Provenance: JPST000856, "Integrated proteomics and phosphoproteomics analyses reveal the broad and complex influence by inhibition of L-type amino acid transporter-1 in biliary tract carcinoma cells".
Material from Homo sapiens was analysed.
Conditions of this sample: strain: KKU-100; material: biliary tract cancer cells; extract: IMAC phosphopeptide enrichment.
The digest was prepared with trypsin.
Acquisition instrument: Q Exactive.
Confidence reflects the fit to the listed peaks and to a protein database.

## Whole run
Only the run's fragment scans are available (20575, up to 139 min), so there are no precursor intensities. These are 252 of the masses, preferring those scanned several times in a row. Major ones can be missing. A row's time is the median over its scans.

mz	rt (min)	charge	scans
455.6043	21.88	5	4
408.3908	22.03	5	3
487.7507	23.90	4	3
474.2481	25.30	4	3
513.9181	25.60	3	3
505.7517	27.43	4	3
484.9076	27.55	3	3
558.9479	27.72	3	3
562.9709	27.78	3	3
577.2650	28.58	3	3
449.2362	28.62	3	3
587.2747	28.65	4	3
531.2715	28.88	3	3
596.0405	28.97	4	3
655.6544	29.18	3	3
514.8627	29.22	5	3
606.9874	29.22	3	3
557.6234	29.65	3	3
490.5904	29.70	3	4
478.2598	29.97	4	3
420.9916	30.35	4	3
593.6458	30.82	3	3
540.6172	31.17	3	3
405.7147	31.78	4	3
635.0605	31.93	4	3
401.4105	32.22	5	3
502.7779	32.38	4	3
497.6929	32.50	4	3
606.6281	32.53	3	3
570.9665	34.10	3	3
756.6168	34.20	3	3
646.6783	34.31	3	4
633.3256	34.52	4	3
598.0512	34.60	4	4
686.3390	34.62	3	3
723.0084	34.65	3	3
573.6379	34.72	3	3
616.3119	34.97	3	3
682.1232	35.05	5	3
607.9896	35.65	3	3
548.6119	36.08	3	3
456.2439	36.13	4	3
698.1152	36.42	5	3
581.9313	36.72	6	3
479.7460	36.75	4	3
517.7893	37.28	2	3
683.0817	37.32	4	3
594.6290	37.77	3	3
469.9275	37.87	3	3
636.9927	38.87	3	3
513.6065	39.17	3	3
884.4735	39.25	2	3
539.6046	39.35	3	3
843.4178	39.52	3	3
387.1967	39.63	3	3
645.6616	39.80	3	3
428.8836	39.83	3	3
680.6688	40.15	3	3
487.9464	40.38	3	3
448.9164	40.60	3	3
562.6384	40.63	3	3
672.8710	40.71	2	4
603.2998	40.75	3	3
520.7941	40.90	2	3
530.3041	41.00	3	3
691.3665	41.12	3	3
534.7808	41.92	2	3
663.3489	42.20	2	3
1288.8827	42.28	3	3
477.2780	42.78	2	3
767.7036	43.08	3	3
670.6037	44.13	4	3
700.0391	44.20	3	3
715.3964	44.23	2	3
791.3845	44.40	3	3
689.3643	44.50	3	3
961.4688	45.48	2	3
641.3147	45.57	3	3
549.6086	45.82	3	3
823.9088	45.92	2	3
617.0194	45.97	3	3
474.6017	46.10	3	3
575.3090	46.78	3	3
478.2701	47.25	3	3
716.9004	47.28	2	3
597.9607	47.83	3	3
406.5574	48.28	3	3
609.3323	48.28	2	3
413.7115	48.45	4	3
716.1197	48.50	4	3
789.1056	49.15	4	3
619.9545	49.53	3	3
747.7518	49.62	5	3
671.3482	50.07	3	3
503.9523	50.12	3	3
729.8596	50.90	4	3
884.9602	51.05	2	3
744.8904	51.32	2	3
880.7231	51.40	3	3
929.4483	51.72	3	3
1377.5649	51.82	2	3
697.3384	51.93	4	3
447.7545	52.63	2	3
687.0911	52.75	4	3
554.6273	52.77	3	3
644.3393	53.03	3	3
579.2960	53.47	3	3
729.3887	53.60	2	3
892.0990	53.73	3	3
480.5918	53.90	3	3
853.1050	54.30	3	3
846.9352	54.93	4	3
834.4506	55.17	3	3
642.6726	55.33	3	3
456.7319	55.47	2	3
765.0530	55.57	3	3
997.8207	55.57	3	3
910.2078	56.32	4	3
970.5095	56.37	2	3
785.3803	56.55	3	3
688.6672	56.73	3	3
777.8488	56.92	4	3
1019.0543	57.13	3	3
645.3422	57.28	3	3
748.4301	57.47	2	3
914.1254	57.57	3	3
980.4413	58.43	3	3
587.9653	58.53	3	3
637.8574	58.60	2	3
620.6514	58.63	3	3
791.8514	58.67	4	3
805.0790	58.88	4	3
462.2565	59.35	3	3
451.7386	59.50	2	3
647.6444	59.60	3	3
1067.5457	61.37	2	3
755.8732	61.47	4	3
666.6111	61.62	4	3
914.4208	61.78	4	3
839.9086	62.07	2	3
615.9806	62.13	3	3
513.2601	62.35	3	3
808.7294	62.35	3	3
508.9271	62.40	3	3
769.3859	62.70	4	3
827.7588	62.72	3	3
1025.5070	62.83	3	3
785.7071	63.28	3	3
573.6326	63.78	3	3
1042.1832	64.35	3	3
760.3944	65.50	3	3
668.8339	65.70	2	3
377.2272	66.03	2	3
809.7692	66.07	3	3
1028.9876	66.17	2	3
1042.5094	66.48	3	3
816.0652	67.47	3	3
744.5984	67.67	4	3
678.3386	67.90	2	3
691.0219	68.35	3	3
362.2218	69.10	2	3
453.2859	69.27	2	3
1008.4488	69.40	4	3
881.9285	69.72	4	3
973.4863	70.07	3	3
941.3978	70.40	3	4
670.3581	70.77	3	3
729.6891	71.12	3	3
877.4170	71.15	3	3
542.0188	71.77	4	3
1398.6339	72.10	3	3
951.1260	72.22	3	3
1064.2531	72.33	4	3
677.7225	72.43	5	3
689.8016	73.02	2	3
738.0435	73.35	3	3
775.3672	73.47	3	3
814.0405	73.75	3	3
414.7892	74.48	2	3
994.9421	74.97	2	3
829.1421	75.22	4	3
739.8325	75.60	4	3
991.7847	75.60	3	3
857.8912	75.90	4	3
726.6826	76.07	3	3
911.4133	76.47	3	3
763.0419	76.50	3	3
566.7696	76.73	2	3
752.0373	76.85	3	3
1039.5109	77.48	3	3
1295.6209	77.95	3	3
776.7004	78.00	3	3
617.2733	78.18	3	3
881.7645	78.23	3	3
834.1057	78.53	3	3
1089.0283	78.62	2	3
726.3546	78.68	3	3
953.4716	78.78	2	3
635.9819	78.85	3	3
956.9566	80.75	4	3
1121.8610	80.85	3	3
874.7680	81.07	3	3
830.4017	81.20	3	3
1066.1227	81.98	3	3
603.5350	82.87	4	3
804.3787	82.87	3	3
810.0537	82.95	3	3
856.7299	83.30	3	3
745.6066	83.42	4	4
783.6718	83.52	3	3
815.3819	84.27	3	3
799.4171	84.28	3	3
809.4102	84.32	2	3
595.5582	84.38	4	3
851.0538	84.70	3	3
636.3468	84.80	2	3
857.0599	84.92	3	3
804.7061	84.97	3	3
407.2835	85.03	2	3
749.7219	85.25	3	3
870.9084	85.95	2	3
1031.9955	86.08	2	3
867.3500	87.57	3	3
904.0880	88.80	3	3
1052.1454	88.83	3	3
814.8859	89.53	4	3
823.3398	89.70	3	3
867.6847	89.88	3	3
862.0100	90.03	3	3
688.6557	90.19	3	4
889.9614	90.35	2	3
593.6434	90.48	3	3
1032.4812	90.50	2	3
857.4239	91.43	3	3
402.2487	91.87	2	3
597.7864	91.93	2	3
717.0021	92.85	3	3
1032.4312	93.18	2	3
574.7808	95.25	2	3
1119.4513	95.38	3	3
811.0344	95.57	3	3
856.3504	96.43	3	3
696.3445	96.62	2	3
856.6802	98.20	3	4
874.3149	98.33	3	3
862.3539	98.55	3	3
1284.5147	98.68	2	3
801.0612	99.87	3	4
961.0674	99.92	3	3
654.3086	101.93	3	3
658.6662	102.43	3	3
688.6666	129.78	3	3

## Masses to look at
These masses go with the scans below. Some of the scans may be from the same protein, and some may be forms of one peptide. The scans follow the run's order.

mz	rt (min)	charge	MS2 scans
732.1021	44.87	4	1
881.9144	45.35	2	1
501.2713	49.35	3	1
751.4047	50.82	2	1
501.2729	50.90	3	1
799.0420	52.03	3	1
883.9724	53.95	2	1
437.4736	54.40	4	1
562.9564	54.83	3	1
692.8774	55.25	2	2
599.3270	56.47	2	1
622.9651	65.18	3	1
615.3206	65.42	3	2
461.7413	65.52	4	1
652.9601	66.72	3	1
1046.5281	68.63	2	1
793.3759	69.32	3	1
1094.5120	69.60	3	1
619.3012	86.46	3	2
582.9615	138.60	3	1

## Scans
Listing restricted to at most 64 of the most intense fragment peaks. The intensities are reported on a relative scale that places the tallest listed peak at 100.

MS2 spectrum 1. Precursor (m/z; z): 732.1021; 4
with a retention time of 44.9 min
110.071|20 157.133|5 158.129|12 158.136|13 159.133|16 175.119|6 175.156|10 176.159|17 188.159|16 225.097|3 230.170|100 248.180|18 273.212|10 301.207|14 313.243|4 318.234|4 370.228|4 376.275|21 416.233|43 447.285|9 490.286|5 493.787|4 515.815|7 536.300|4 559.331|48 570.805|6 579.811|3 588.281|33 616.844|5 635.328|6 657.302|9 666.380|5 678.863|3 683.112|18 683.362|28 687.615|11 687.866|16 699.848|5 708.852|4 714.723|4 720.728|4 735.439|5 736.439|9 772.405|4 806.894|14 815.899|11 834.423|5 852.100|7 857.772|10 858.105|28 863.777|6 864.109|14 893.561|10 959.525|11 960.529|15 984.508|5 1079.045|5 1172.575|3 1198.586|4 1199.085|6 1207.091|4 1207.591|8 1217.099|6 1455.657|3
Marked peaks:
230.170: whole tag
559.331: y5 2+
416.233: b2
588.281: b4
376.275: y1
110.071: H immonium
301.207: b1
893.561: y3
273.212: a1
657.302: b5-H3PO4
447.285: y3 2+
515.815: y4 2+
616.844: y6 2+
666.380: y7 2+
Top hit: (tmt)-ADGDS(ph)K(tmt)GS(ph)EEVDSHC(cam)K(tmt)K(tmt) [0.65] or (tmt)-ADGDS(ph)K(tmt)GSEEVDS(ph)HC(cam)K(tmt)K(tmt) [0.25] or (tmt)-ADGDSK(tmt)GS(ph)EEVDS(ph)HC(cam)K(tmt)K(tmt) [0.05]
Positional isomers that this scan does not fully resolve.
Source protein: Ribosomal biogenesis protein LAS1L (LAS1L, Q9Y4W2)

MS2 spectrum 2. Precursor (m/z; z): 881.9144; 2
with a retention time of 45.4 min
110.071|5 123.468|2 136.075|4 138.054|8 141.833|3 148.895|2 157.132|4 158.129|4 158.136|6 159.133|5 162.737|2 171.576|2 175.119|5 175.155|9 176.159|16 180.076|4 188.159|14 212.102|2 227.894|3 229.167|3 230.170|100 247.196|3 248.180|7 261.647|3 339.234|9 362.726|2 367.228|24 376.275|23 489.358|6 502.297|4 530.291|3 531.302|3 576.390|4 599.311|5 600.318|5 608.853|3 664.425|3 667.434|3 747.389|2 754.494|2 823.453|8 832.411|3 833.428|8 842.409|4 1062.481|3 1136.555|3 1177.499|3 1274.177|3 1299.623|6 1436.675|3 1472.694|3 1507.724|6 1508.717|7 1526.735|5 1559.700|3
Marked peaks:
230.170: whole tag
367.228: b1
376.275: y1
339.234: a1
823.453: y5
489.358: y2
110.071: H immonium
599.311: b3-H3PO4
576.390: y3
136.075: Y immonium
502.297: a2
530.291: b2
Top hit: (tmt)-HYS(ph)QDC(cam)SSIK(tmt) [0.99]
Source protein: Rho GTPase-activating protein 23 (ARHGAP23, Q9P227)

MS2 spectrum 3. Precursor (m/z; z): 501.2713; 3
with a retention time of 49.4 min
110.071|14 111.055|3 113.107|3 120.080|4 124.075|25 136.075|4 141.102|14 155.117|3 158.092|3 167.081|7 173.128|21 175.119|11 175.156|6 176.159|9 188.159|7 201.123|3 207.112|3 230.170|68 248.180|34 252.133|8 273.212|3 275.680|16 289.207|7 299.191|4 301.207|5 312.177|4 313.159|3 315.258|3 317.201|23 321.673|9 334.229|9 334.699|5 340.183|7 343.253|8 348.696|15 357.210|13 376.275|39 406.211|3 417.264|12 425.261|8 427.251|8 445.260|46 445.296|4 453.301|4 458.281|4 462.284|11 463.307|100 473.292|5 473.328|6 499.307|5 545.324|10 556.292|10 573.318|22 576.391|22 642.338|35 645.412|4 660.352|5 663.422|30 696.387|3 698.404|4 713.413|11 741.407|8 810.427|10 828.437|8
Marked peaks:
463.307: y2
230.170: whole tag
445.260: b2
376.275: y1
642.338: b4-H3PO4
663.422: y4
317.201: b1
573.318: b3
576.391: y3
173.128: int SL-CO
417.264: a2
545.324: a3
556.292: b3-NH3
427.251: b2-H2O
828.437: b6-H3PO4
741.407: b5-H3PO4
289.207: a1
645.412: y4-H2O
445.296: y2-H2O
201.123: int SL
Top hit: (tmt)-SQQS(ph)VSLSK(tmt) [0.90] or (tmt)-SQQSVS(ph)LSK(tmt) [0.05]
Positional isomers that this scan does not fully resolve.
Source protein: A-kinase anchor protein 13 (AKAP13, Q12802)

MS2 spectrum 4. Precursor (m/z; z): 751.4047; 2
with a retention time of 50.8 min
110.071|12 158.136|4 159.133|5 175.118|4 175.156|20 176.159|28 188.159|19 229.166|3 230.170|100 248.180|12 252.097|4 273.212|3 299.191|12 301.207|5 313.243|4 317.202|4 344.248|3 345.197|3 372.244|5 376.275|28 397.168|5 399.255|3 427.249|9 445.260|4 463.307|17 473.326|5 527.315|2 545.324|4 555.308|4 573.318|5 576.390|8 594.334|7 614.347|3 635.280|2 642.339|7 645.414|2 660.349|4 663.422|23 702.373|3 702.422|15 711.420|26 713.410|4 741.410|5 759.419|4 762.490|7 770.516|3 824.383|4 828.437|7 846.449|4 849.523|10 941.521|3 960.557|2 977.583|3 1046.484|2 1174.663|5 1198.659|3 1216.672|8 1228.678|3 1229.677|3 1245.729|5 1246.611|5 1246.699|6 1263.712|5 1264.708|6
Same neutral mass as scan 3, in a different charge state. A modification may sit on another residue here, which would move the fragments between the two sites. Shared peaks include scan 3's y1, y2, y3 and y4.
Marked peaks:
230.170: whole tag
376.275: y1
663.422: y4
463.307: y2
702.422: prec-H3PO4 2+
849.523: y6
427.249: b2-H3PO4
576.390: y3
642.339: b4-H3PO4
762.490: y5
828.437: b6-H3PO4
397.168: b1
741.410: b5-H3PO4
555.308: b3-H3PO4
977.583: y7
941.521: b7-H3PO4
960.557: y7-NH3
635.280: b3-H2O
645.414: y4-H2O
Top hit: (tmt)-S(ph)QQSVSLSK(tmt) [0.95]
Source protein: A-kinase anchor protein 13 (AKAP13, Q12802)

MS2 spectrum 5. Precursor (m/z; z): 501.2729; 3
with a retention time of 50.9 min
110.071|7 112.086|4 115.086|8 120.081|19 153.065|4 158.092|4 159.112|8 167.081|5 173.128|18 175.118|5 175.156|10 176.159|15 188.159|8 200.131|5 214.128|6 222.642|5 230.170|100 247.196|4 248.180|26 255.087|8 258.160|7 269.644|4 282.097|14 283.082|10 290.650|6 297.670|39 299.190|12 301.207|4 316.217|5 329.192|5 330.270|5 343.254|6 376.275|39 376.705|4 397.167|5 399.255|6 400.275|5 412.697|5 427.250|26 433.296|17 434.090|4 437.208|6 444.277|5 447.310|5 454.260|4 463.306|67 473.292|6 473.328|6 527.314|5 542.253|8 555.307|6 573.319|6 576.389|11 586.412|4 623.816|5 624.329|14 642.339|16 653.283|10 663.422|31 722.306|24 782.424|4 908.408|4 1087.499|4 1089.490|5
Same neutral mass as scan 4, at another charge and at about the same time. The peaks in common include scan 4's b1, y1, y2, y3 and y4.
Marked peaks:
230.170: whole tag
463.306: y2
376.275: y1
663.422: y4
427.250: b2-H3PO4
722.306: b4-H2O
642.339: b4-H3PO4
576.389: y3
653.283: b3
555.307: b3-H3PO4
397.167: b1
908.408: b6-H2O
Top hit: (tmt)-S(ph)QQSVSLSK(tmt) [0.99]
Source protein: A-kinase anchor protein 13 (AKAP13, Q12802)

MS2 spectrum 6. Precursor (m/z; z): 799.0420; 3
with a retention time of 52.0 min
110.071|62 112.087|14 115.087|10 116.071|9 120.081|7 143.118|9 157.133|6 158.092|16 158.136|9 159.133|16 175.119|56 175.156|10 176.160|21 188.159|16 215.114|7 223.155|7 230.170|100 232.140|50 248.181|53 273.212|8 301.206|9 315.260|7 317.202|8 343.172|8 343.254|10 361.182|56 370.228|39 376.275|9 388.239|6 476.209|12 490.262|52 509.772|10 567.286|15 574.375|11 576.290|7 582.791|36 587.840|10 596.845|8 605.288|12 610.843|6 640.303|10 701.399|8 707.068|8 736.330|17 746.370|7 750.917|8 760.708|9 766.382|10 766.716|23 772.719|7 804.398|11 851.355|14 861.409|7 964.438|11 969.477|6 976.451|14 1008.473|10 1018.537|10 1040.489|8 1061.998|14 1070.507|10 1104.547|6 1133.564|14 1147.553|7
Marked peaks:
230.170: whole tag
361.182: y3
175.119: y1
232.140: y2
582.791: y10 2+
766.716: prec-H3PO4 3+ isotope
158.092: y1-NH3
567.286: b6-H3PO4 2+
112.087: R-NH3 immonium
1133.564: b6-H3PO4
976.451: y8-H2O
476.209: y4
1018.537: b5-H3PO4
640.303: y11 2+
766.382: prec-H3PO4 3+
509.772: b5-H3PO4 2+
343.172: y3-H2O
317.202: b1
215.114: y2-NH3
1147.553: y10-NH3
120.081: F immonium
Top hit: (tmt)-SK(tmt)S(ph)C(cam)DDGLNTFRDEGR [0.80] or (tmt)-S(ph)K(tmt)SC(cam)DDGLNTFRDEGR [0.10]
Positional isomers that this scan does not fully resolve.
Source protein: Rho GTPase-activating protein 23 (ARHGAP23, Q9P227)

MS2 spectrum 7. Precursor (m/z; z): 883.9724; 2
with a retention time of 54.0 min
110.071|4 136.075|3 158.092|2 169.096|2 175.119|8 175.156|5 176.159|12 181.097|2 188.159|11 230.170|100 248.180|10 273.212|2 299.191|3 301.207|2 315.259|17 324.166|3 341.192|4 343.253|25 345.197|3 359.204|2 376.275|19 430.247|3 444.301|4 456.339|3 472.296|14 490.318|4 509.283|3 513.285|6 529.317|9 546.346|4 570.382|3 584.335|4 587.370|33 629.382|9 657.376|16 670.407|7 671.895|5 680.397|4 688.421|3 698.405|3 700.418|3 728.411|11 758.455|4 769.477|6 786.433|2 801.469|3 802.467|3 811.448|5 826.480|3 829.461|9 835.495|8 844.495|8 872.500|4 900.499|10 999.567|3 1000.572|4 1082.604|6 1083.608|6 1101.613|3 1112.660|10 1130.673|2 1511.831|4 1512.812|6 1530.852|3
Marked peaks:
230.170: whole tag
587.370: y3
343.253: b1
376.275: y1
315.259: a1
657.376: b4
472.296: b2
728.411: b5
900.499: b7
629.382: a4
829.461: b6
529.317: b3
670.407: y4-H3PO4
769.477: y5-H3PO4
1083.608: b9-H3PO4 isotope
1082.604: b9-H3PO4
811.448: b6-H2O
872.500: a7
444.301: a2
490.318: y2
802.467: a6 isotope
801.469: a6
700.418: a5
999.567: b8
Top hit: (tmt)-LEGQATAVT(ph)PNK(tmt) [0.99]
Source protein: Oxysterol-binding protein-related protein 11 (OSBPL11, Q9BXB4)

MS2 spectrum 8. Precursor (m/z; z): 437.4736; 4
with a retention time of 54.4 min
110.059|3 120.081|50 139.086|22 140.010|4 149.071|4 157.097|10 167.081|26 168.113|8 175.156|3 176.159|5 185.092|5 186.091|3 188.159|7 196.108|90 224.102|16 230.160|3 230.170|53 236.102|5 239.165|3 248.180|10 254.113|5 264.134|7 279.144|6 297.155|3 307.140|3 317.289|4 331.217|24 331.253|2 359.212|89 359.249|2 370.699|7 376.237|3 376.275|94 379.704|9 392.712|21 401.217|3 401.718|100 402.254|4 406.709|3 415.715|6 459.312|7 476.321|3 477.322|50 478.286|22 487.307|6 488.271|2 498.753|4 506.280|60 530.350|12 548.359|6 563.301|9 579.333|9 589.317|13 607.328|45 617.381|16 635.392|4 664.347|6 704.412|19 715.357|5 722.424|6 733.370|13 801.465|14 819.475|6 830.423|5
Marked peaks:
376.275: y1
359.212: b1
506.280: b2
230.170: whole tag
477.322: y2
120.081: F immonium
607.328: b3
167.081: int PS-H2O
331.217: a1
478.286: a2
704.412: y5-H2O
617.381: y4-H2O
801.465: y6-H2O
733.370: b5-H3PO4
589.317: b3-H2O
530.350: y3-H2O
157.097: int PS-CO
579.333: a3
459.312: y2-H2O
819.475: y6
722.424: y5
664.347: b4
548.359: y3
185.092: int PS
830.423: b6-H3PO4
635.392: y4
239.165: y2 2+
230.160: y2-H2O 2+
359.249: y1-NH3
488.271: b2-H2O
Top hit: (tmt)-EFTGS(ph)PPSSATK(tmt) [0.98]
Source protein: TBC1 domain family member 5 (TBC1D5, Q92609)

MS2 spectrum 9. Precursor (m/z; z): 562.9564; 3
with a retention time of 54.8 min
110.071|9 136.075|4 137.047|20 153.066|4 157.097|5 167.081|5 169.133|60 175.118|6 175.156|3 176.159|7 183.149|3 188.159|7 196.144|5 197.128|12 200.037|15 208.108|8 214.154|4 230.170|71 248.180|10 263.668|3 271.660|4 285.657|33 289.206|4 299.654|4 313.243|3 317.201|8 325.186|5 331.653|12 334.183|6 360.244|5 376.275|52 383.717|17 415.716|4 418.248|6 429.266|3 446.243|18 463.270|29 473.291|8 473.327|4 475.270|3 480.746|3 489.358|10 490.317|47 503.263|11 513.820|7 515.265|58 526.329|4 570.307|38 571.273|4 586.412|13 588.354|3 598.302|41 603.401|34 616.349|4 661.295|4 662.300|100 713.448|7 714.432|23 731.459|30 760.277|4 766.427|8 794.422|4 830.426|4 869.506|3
Marked peaks:
662.300: b4-H3PO4
230.170: whole tag
169.133: int PV-CO
515.265: b3-H3PO4
376.275: y1
490.317: y2
603.401: y3
731.459: y4
714.432: y4-NH3
446.243: b2
197.128: int PV
473.291: y2-NH3
317.201: b1
713.448: y4-H2O
418.248: a2
325.186: int PVQ
289.206: a1
760.277: b4
Top hit: (tmt)-SES(ph)M(ox)PVQLNK(tmt) [0.99]
Source protein: TBC1 domain family member 5 (TBC1D5, Q92609)

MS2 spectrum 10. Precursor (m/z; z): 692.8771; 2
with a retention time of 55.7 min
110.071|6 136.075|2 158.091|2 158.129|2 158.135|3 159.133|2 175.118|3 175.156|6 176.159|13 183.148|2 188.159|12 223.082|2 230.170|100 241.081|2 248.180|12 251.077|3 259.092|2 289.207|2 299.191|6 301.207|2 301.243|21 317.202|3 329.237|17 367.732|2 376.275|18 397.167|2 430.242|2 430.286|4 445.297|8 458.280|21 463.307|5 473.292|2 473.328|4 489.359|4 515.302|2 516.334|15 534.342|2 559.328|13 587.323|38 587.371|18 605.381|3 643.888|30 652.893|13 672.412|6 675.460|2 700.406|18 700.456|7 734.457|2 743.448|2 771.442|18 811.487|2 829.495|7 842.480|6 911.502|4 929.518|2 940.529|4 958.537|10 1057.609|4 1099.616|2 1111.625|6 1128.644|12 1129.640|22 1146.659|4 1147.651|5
Marked peaks:
230.170: whole tag
587.323: b3
643.888: prec-H3PO4 2+
458.280: b2
301.243: a1
376.275: y1
587.371: y4-H3PO4
771.442: b5
700.406: b4
329.237: b1
516.334: y3-H3PO4
559.328: a3
958.537: y7-H3PO4
445.297: y2-H3PO4
700.456: y5-H3PO4
829.495: y6-H3PO4
672.412: a4
842.480: b6
430.286: a2
911.502: b7-H3PO4
259.092: int EE
241.081: int EE-H2O
743.448: a5
Top hit: (tmt)-VEEIAAS(ph)K(tmt) [0.99]
Source protein: Large ribosomal subunit protein eL20 (RPL18A, Q02543)

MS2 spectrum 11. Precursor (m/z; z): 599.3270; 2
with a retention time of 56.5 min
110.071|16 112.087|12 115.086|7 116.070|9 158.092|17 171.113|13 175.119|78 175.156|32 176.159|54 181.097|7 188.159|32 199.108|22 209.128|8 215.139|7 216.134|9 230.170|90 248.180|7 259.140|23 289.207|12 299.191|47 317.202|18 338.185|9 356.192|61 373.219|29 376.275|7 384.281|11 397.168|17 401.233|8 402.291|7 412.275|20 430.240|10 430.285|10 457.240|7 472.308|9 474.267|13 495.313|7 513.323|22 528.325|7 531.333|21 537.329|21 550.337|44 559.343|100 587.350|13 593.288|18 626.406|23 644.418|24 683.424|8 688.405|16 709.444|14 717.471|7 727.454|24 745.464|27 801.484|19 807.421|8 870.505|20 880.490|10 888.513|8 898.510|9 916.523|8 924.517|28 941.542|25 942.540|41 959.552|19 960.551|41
Marked peaks:
230.170: whole tag
175.119: y1
356.192: y3-NH3
550.337: prec-H3PO4 2+
373.219: y3
727.454: b5-H3PO4
626.406: b4-H3PO4
259.140: y2-NH3
513.323: b3-H3PO4
412.275: b2-H3PO4
801.484: y7
593.288: b3-H2O
397.168: b1
158.092: y1-NH3
688.405: y6
474.267: y4
587.350: y5
112.087: R-NH3 immonium
807.421: b5-H2O
457.240: y4-NH3
Top hit: (tmt)-S(ph)LTLTPTR [0.99]
Source protein: Girdin (CCDC88A, Q3V6T2)

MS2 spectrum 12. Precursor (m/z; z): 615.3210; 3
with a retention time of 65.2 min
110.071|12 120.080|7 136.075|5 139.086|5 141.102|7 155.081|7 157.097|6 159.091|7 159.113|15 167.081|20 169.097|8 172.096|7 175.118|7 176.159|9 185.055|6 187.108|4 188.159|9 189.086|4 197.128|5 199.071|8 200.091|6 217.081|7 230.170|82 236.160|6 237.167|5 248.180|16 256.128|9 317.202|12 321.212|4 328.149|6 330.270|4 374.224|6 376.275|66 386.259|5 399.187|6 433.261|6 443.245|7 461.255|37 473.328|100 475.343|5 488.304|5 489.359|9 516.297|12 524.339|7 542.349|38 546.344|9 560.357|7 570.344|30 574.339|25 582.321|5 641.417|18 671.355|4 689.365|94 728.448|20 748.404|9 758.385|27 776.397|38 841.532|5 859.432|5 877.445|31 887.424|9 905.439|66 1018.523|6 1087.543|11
Marked peaks:
473.328: y2
689.365: b5
230.170: whole tag
905.439: b7
376.275: y1
776.397: b6
542.349: y3-H3PO4
461.255: b3
877.445: a7
758.385: b6-H2O
574.339: b4
728.448: y5-H3PO4
641.417: y4-H3PO4
159.113: int SV-CO
317.202: b1
1087.543: b9-H2O
546.344: a4
887.424: b7-H2O
748.404: a6
169.097: int SV-H2O
199.071: int SE-H2O
443.245: b3-H2O
217.081: int SE
374.224: b2
1018.523: b8
433.261: a3
237.167: y2 2+
841.532: y6-H3PO4
187.108: int SV
671.355: b5-H2O
321.212: y4-H3PO4 2+
189.086: int SE-CO
Top hit: (tmt)-SGSLDSELSVS(ph)PK(tmt) [0.98]
Source protein: A-kinase anchor protein 13 (AKAP13, Q12802)

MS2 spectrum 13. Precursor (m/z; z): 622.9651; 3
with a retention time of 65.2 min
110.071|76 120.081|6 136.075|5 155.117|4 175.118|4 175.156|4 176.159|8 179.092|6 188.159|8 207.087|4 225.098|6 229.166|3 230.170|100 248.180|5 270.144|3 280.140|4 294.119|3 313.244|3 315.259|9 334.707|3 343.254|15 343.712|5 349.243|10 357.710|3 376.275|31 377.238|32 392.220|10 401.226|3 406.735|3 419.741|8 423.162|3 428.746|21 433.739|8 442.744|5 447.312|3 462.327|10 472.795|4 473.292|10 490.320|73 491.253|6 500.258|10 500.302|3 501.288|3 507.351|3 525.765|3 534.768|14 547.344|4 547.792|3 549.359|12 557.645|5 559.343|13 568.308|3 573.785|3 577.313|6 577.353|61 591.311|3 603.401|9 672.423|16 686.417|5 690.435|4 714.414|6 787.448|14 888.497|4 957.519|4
Marked peaks:
230.170: whole tag
110.071: H immonium
490.320: b2
577.353: b3
377.238: b1
376.275: y1
672.423: y4-H3PO4
787.448: y5-H3PO4
559.343: b3-H2O
549.359: a3
392.220: b5-H3PO4 2+
462.327: a2
349.243: a1
473.292: y2-NH3
500.258: b7-H3PO4 2+
603.401: y3
225.098: int SH
714.414: b4
120.081: F immonium
686.417: a4
442.744: b6-H3PO4 2+
207.087: int SH-H2O
888.497: y6-H3PO4
357.710: b4 2+
Top hit: (tmt)-FLSHS(ph)TDS(ph)LNK(tmt) [0.95]
Source protein: A-kinase anchor protein 13 (AKAP13, Q12802)

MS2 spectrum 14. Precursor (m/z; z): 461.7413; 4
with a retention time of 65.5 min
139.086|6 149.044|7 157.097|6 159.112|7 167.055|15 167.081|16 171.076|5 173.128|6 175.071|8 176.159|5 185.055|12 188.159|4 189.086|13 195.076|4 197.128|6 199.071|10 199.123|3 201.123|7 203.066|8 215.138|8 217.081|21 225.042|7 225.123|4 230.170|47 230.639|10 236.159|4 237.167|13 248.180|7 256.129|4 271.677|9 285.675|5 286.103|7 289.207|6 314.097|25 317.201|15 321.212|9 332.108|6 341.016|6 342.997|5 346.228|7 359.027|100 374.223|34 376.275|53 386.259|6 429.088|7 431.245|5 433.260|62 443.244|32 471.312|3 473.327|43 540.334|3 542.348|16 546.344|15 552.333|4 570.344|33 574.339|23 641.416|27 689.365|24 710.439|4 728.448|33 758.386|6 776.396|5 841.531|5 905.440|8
The same neutral mass as scan 12, in a different charge state and at about the same time. Shared peaks include scan 12's b2, b4, b5, b6, b7, y1, y2 and y2 2+.
Marked peaks:
433.260: a3
376.275: y1
230.170: whole tag
473.327: y2
374.223: b2
728.448: y5-H3PO4
443.244: b3-H2O
641.416: y4-H3PO4
314.097: int DSE-H2O
689.365: b5
574.339: b4
217.081: int SE
542.348: y3-H3PO4
317.201: b1
546.344: a4
237.167: y2 2+
189.086: int SE-CO
185.055: int DS-H2O
199.071: int SE-H2O
271.677: y3-H3PO4 2+
321.212: y4-H3PO4 2+
175.071: int DS-CO
905.440: b7
203.066: int DS
201.123: int SL
346.228: a2
173.128: int SL-CO
758.386: b6-H2O
332.108: int DSE
289.207: a1
776.396: b6
841.531: y6-H3PO4
Top hit: (tmt)-SGSLDSELSVS(ph)PK(tmt) [0.99]
Source protein: A-kinase anchor protein 13 (AKAP13, Q12802)

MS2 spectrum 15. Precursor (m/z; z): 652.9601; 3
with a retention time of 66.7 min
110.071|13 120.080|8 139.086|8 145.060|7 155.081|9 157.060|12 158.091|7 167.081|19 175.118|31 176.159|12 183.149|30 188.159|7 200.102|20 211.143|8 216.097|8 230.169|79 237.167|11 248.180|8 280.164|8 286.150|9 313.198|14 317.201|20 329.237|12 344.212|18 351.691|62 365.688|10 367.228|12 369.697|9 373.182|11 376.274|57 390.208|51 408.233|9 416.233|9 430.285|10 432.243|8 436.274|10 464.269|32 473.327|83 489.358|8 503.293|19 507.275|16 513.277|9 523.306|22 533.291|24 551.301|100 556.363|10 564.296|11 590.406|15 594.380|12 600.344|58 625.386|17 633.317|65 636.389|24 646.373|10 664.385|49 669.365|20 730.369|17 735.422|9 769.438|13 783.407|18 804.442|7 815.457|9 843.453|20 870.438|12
Marked peaks:
551.301: b3
230.169: whole tag
600.344: y5
390.208: y3
664.385: b4
464.269: b2
175.118: y1
533.291: b3-H2O
636.389: a4
523.306: a3
317.201: b1
669.365: y6-H3PO4
503.293: y4
783.407: y7-H3PO4
870.438: y8-H3PO4
373.182: y3-NH3
646.373: b4-H2O
436.274: a2
286.150: y2-NH3
735.422: b5
120.080: F immonium
804.442: b6-H3PO4
158.091: y1-NH3
Top hit: (tmt)-SFSLAS(ph)SSNS(ph)PISQR [0.55] or (tmt)-SFSLASS(ph)SNS(ph)PISQR [0.40]
Positional isomers that this scan does not fully resolve.
Source protein: Oxysterol-binding protein-related protein 11 (OSBPL11, Q9BXB4)

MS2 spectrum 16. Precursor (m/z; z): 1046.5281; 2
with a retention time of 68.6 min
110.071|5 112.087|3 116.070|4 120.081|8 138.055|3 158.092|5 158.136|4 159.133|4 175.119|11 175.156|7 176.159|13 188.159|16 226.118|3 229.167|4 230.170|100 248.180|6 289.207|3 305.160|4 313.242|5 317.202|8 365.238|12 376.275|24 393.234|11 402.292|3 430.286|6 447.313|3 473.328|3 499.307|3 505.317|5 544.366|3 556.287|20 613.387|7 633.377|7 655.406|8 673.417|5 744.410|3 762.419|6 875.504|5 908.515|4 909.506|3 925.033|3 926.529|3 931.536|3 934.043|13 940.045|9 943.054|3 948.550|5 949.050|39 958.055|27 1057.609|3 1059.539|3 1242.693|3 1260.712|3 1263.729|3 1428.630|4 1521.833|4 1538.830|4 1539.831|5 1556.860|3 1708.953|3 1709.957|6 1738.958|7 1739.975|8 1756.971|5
Marked peaks:
230.170: whole tag
376.275: y1
655.406: b4-H2O
317.202: b1
633.377: y3
762.419: y4
430.286: b2
505.317: y2
673.417: b4
875.504: y5
289.207: a1
744.410: y4-H2O
499.307: b3-H2O
402.292: a2
1057.609: y7-H3PO4
112.087: R-NH3 immonium
Top hit: (tmt)-SLSRPS(ph)S(ph)LIEQEK(tmt) [0.85] or (tmt)-SLS(ph)RPSS(ph)LIEQEK(tmt) [0.10]
Positional isomers that this scan does not fully resolve.
Source protein: A-kinase anchor protein 13 (AKAP13, Q12802)

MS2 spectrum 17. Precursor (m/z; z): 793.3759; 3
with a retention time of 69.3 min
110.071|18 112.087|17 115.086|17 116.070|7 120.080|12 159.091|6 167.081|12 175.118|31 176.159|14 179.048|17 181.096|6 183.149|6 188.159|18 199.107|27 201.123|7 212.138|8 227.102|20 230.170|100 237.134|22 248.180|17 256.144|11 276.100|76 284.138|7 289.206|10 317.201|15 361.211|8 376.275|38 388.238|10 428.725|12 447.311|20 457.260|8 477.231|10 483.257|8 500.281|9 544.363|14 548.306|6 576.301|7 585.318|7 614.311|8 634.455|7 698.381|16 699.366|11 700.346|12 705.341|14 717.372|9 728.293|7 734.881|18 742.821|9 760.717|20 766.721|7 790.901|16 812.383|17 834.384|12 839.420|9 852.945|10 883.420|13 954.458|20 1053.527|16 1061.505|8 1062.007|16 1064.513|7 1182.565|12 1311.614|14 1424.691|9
Marked peaks:
230.170: whole tag
276.100: y2
954.458: y8
760.717: prec-H3PO4 3+
734.881: b12-H3PO4 2+
179.048: y1
112.087: R-NH3 immonium
812.383: y6
790.901: y13 2+
1053.527: y9
317.201: b1
1311.614: y11
883.420: y7
428.725: b6-H3PO4 2+
700.346: b5-H3PO4
1182.565: y10
699.366: b11-H3PO4 2+
388.238: b2
289.206: a1
1424.691: y12
457.260: b3-H3PO4
614.311: b9-H3PO4 2+
585.318: b4-H3PO4
159.091: W immonium
Top hit: (tmt)-SAS(ph)QDRLEEVAAPRPWPC(cam) [0.99]
Source protein: Rho GTPase-activating protein 23 (ARHGAP23, Q9P227)

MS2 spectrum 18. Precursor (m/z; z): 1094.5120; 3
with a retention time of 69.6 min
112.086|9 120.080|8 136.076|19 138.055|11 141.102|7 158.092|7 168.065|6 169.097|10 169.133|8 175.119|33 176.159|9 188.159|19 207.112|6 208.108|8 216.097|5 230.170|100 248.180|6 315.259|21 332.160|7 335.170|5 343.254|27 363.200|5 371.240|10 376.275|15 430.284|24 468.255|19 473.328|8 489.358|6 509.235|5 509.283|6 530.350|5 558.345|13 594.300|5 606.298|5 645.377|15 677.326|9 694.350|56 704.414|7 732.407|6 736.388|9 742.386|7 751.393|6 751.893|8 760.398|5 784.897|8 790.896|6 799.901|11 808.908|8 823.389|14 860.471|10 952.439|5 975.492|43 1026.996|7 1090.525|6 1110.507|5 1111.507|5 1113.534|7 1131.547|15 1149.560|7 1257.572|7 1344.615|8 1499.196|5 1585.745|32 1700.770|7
Marked peaks:
230.170: whole tag
694.350: y6
975.492: b7
175.119: y1
1585.745: y14
343.254: b1
430.284: b2
315.259: a1
468.255: int PVRN(deam)
136.076: Y immonium
1131.547: b9-H3PO4
645.377: b4
823.389: y7
558.345: b3
799.901: b13-H3PO4 2+
169.097: int PA
860.471: b6
112.086: R-NH3 immonium
677.326: y6-NH3
1344.615: y12
120.080: F immonium
742.386: b12-H3PO4 2+
158.092: y1-NH3
1257.572: y11
1700.770: y15
332.160: int PAY
704.414: a5
1026.996: y18 2+
141.102: int PA-CO
732.407: b5
509.235: y4-NH3
363.200: y3
1111.507: y10 isotope
952.439: y8
216.097: int SQ
530.350: a3
1110.507: y10
Top hit: (tmt)-LSQSSQDS(ph)SPVRN(deam)LQSFGTEEPAYSTR [0.85] or anything else [0.15]
Source protein: Histone acetyltransferase KAT7 (KAT7, O95251)

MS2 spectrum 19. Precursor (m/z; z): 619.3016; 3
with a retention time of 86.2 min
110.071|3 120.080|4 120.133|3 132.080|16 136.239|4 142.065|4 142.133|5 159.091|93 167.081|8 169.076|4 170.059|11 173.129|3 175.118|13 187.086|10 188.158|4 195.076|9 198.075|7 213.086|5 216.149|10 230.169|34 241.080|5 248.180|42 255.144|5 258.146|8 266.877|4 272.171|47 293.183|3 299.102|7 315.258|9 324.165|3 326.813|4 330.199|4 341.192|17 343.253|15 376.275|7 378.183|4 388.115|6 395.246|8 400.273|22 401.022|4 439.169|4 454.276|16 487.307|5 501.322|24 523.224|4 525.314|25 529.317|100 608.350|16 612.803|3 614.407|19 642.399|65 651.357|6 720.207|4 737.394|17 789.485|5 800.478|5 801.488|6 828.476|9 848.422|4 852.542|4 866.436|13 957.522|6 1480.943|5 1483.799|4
Marked peaks:
529.317: b3
159.091: W immonium
642.399: b4
272.171: y2
230.169: whole tag
525.314: y5-H3PO4
501.322: a3
400.273: b2
614.407: a4
341.192: y3-H3PO4
454.276: y4-H3PO4
343.253: b1
175.118: y1
315.258: a1
828.476: b5
957.522: b6
255.144: y2-NH3
439.169: y3
Top hit: (tmt)-LGELWEEM(ox)ALS(ph)PR [0.99]
Source protein: G patch domain-containing protein 2-like (GPATCH2L, Q9NWQ4)

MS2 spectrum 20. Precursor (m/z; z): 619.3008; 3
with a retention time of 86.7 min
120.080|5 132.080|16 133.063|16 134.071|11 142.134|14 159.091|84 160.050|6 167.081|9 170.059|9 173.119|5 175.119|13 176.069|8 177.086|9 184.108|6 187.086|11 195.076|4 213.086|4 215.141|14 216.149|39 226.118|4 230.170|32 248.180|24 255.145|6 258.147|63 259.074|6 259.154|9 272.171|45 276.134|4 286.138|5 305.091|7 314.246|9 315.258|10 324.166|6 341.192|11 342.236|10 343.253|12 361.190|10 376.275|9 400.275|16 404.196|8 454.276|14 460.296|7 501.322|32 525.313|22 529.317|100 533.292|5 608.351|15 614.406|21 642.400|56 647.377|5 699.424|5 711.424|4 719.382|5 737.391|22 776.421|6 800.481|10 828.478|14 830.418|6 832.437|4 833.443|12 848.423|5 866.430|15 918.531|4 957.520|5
Same precursor as scan 19. Shared peaks include that scan's b1, b2, b3, b4, b5, b6, y1 and y2.
Marked peaks:
529.317: b3
159.091: W immonium
642.400: b4
272.171: y2
230.170: whole tag
501.322: a3
525.313: y5-H3PO4
614.406: a4
400.275: b2
454.276: y4-H3PO4
828.478: b5
175.119: y1
343.253: b1
341.192: y3-H3PO4
315.258: a1
800.481: a5
255.145: y2-NH3
957.520: b6
Top hit: (tmt)-LGELWEEM(ox)ALS(ph)PR [0.99]
Source protein: G patch domain-containing protein 2-like (GPATCH2L, Q9NWQ4)

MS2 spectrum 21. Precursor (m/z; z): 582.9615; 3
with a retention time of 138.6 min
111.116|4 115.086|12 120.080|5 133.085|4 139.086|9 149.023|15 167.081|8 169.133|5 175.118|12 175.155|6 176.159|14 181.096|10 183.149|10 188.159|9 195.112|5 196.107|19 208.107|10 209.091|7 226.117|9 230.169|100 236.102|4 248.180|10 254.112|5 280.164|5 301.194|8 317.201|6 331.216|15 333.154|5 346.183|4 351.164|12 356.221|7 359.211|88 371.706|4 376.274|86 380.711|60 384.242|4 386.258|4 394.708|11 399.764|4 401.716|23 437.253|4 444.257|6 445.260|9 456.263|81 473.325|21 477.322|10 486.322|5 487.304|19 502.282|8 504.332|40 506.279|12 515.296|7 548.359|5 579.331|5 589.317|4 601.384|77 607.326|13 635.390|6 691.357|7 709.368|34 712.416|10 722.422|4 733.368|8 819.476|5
Same neutral mass as scan 8, at another charge, but 84 min later. Shared peaks include that scan's b2, b3, y1, y2, y3, y4, y5 and y6.
Marked peaks:
230.169: whole tag
359.211: b1
376.274: y1
331.216: a1
607.326: b3
506.279: b2
477.322: y2
733.368: b5-H3PO4
635.390: y4
579.331: a3
548.359: y3
120.080: F immonium
819.476: y6
589.317: b3-H2O
722.422: y5
Top hit: (tmt)-EFTGS(ph)PPSSATK(tmt) [0.98]
Source protein: TBC1 domain family member 5 (TBC1D5, Q92609)

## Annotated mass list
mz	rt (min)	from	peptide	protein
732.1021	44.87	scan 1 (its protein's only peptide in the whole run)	(tmt)-ADGDS(ph)K(tmt)GS(ph)EEVDSHC(cam)K(tmt)K(tmt) (site uncertain)	LAS1L (rests on one peptide)
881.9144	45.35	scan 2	(tmt)-HYS(ph)QDC(cam)SSIK(tmt)	ARHGAP23
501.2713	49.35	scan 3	(tmt)-SQQS(ph)VSLSK(tmt) (site uncertain)	AKAP13
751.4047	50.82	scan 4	(tmt)-S(ph)QQSVSLSK(tmt)	AKAP13
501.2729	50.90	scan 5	(tmt)-S(ph)QQSVSLSK(tmt)	AKAP13
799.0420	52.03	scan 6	(tmt)-SK(tmt)S(ph)C(cam)DDGLNTFRDEGR (site uncertain)	ARHGAP23
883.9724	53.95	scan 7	(tmt)-LEGQATAVT(ph)PNK(tmt)	OSBPL11
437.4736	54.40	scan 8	(tmt)-EFTGS(ph)PPSSATK(tmt)	TBC1D5
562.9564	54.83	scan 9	(tmt)-SES(ph)M(ox)PVQLNK(tmt)	TBC1D5
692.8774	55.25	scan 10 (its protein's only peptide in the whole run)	(tmt)-VEEIAAS(ph)K(tmt)	RPL18A (rests on one peptide)
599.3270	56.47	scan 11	(tmt)-S(ph)LTLTPTR	CCDC88A
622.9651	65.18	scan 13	(tmt)-FLSHS(ph)TDS(ph)LNK(tmt)	AKAP13
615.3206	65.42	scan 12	(tmt)-SGSLDSELSVS(ph)PK(tmt)	AKAP13
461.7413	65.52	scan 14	(tmt)-SGSLDSELSVS(ph)PK(tmt)	AKAP13
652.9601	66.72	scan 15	(tmt)-SFSLAS(ph)SSNS(ph)PISQR (site uncertain)	OSBPL11
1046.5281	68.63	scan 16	(tmt)-SLSRPS(ph)S(ph)LIEQEK(tmt) (site uncertain)	AKAP13
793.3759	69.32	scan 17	(tmt)-SAS(ph)QDRLEEVAAPRPWPC(cam)	ARHGAP23
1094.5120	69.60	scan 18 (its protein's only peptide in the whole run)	(tmt)-LSQSSQDS(ph)SPVRN(deam)LQSFGTEEPAYSTR	KAT7 (rests on one peptide)
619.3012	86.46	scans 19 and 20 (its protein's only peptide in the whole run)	(tmt)-LGELWEEM(ox)ALS(ph)PR	GPATCH2L (rests on one peptide)
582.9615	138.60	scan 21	(tmt)-EFTGS(ph)PPSSATK(tmt)	TBC1D5

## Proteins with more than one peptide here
- Scans 2, 6 and 17: 3 peptides of Rho GTPase-activating protein 23 (ARHGAP23, Q9P227). These scans cover residues 314-331, 596-605 and 621-636 of its 1491 residues.
- Scans 3, 4, 5, 12, 13, 14 and 16: 4 peptides of A-kinase anchor protein 13 (AKAP13, Q12802). These scans cover residues 1895-1903, 1925-1935, 2561-2573 and 2718-2730 of its 2813 residues.
- Scans 7 and 15: 2 peptides of Oxysterol-binding protein-related protein 11 (OSBPL11, Q9BXB4). These scans cover residues 19-30 and 172-186 of its 747 residues.
- Scans 8, 9 and 21: 2 peptides of TBC1 domain family member 5 (TBC1D5, Q92609). These scans cover residues 520-529 and 550-561 of its 795 residues.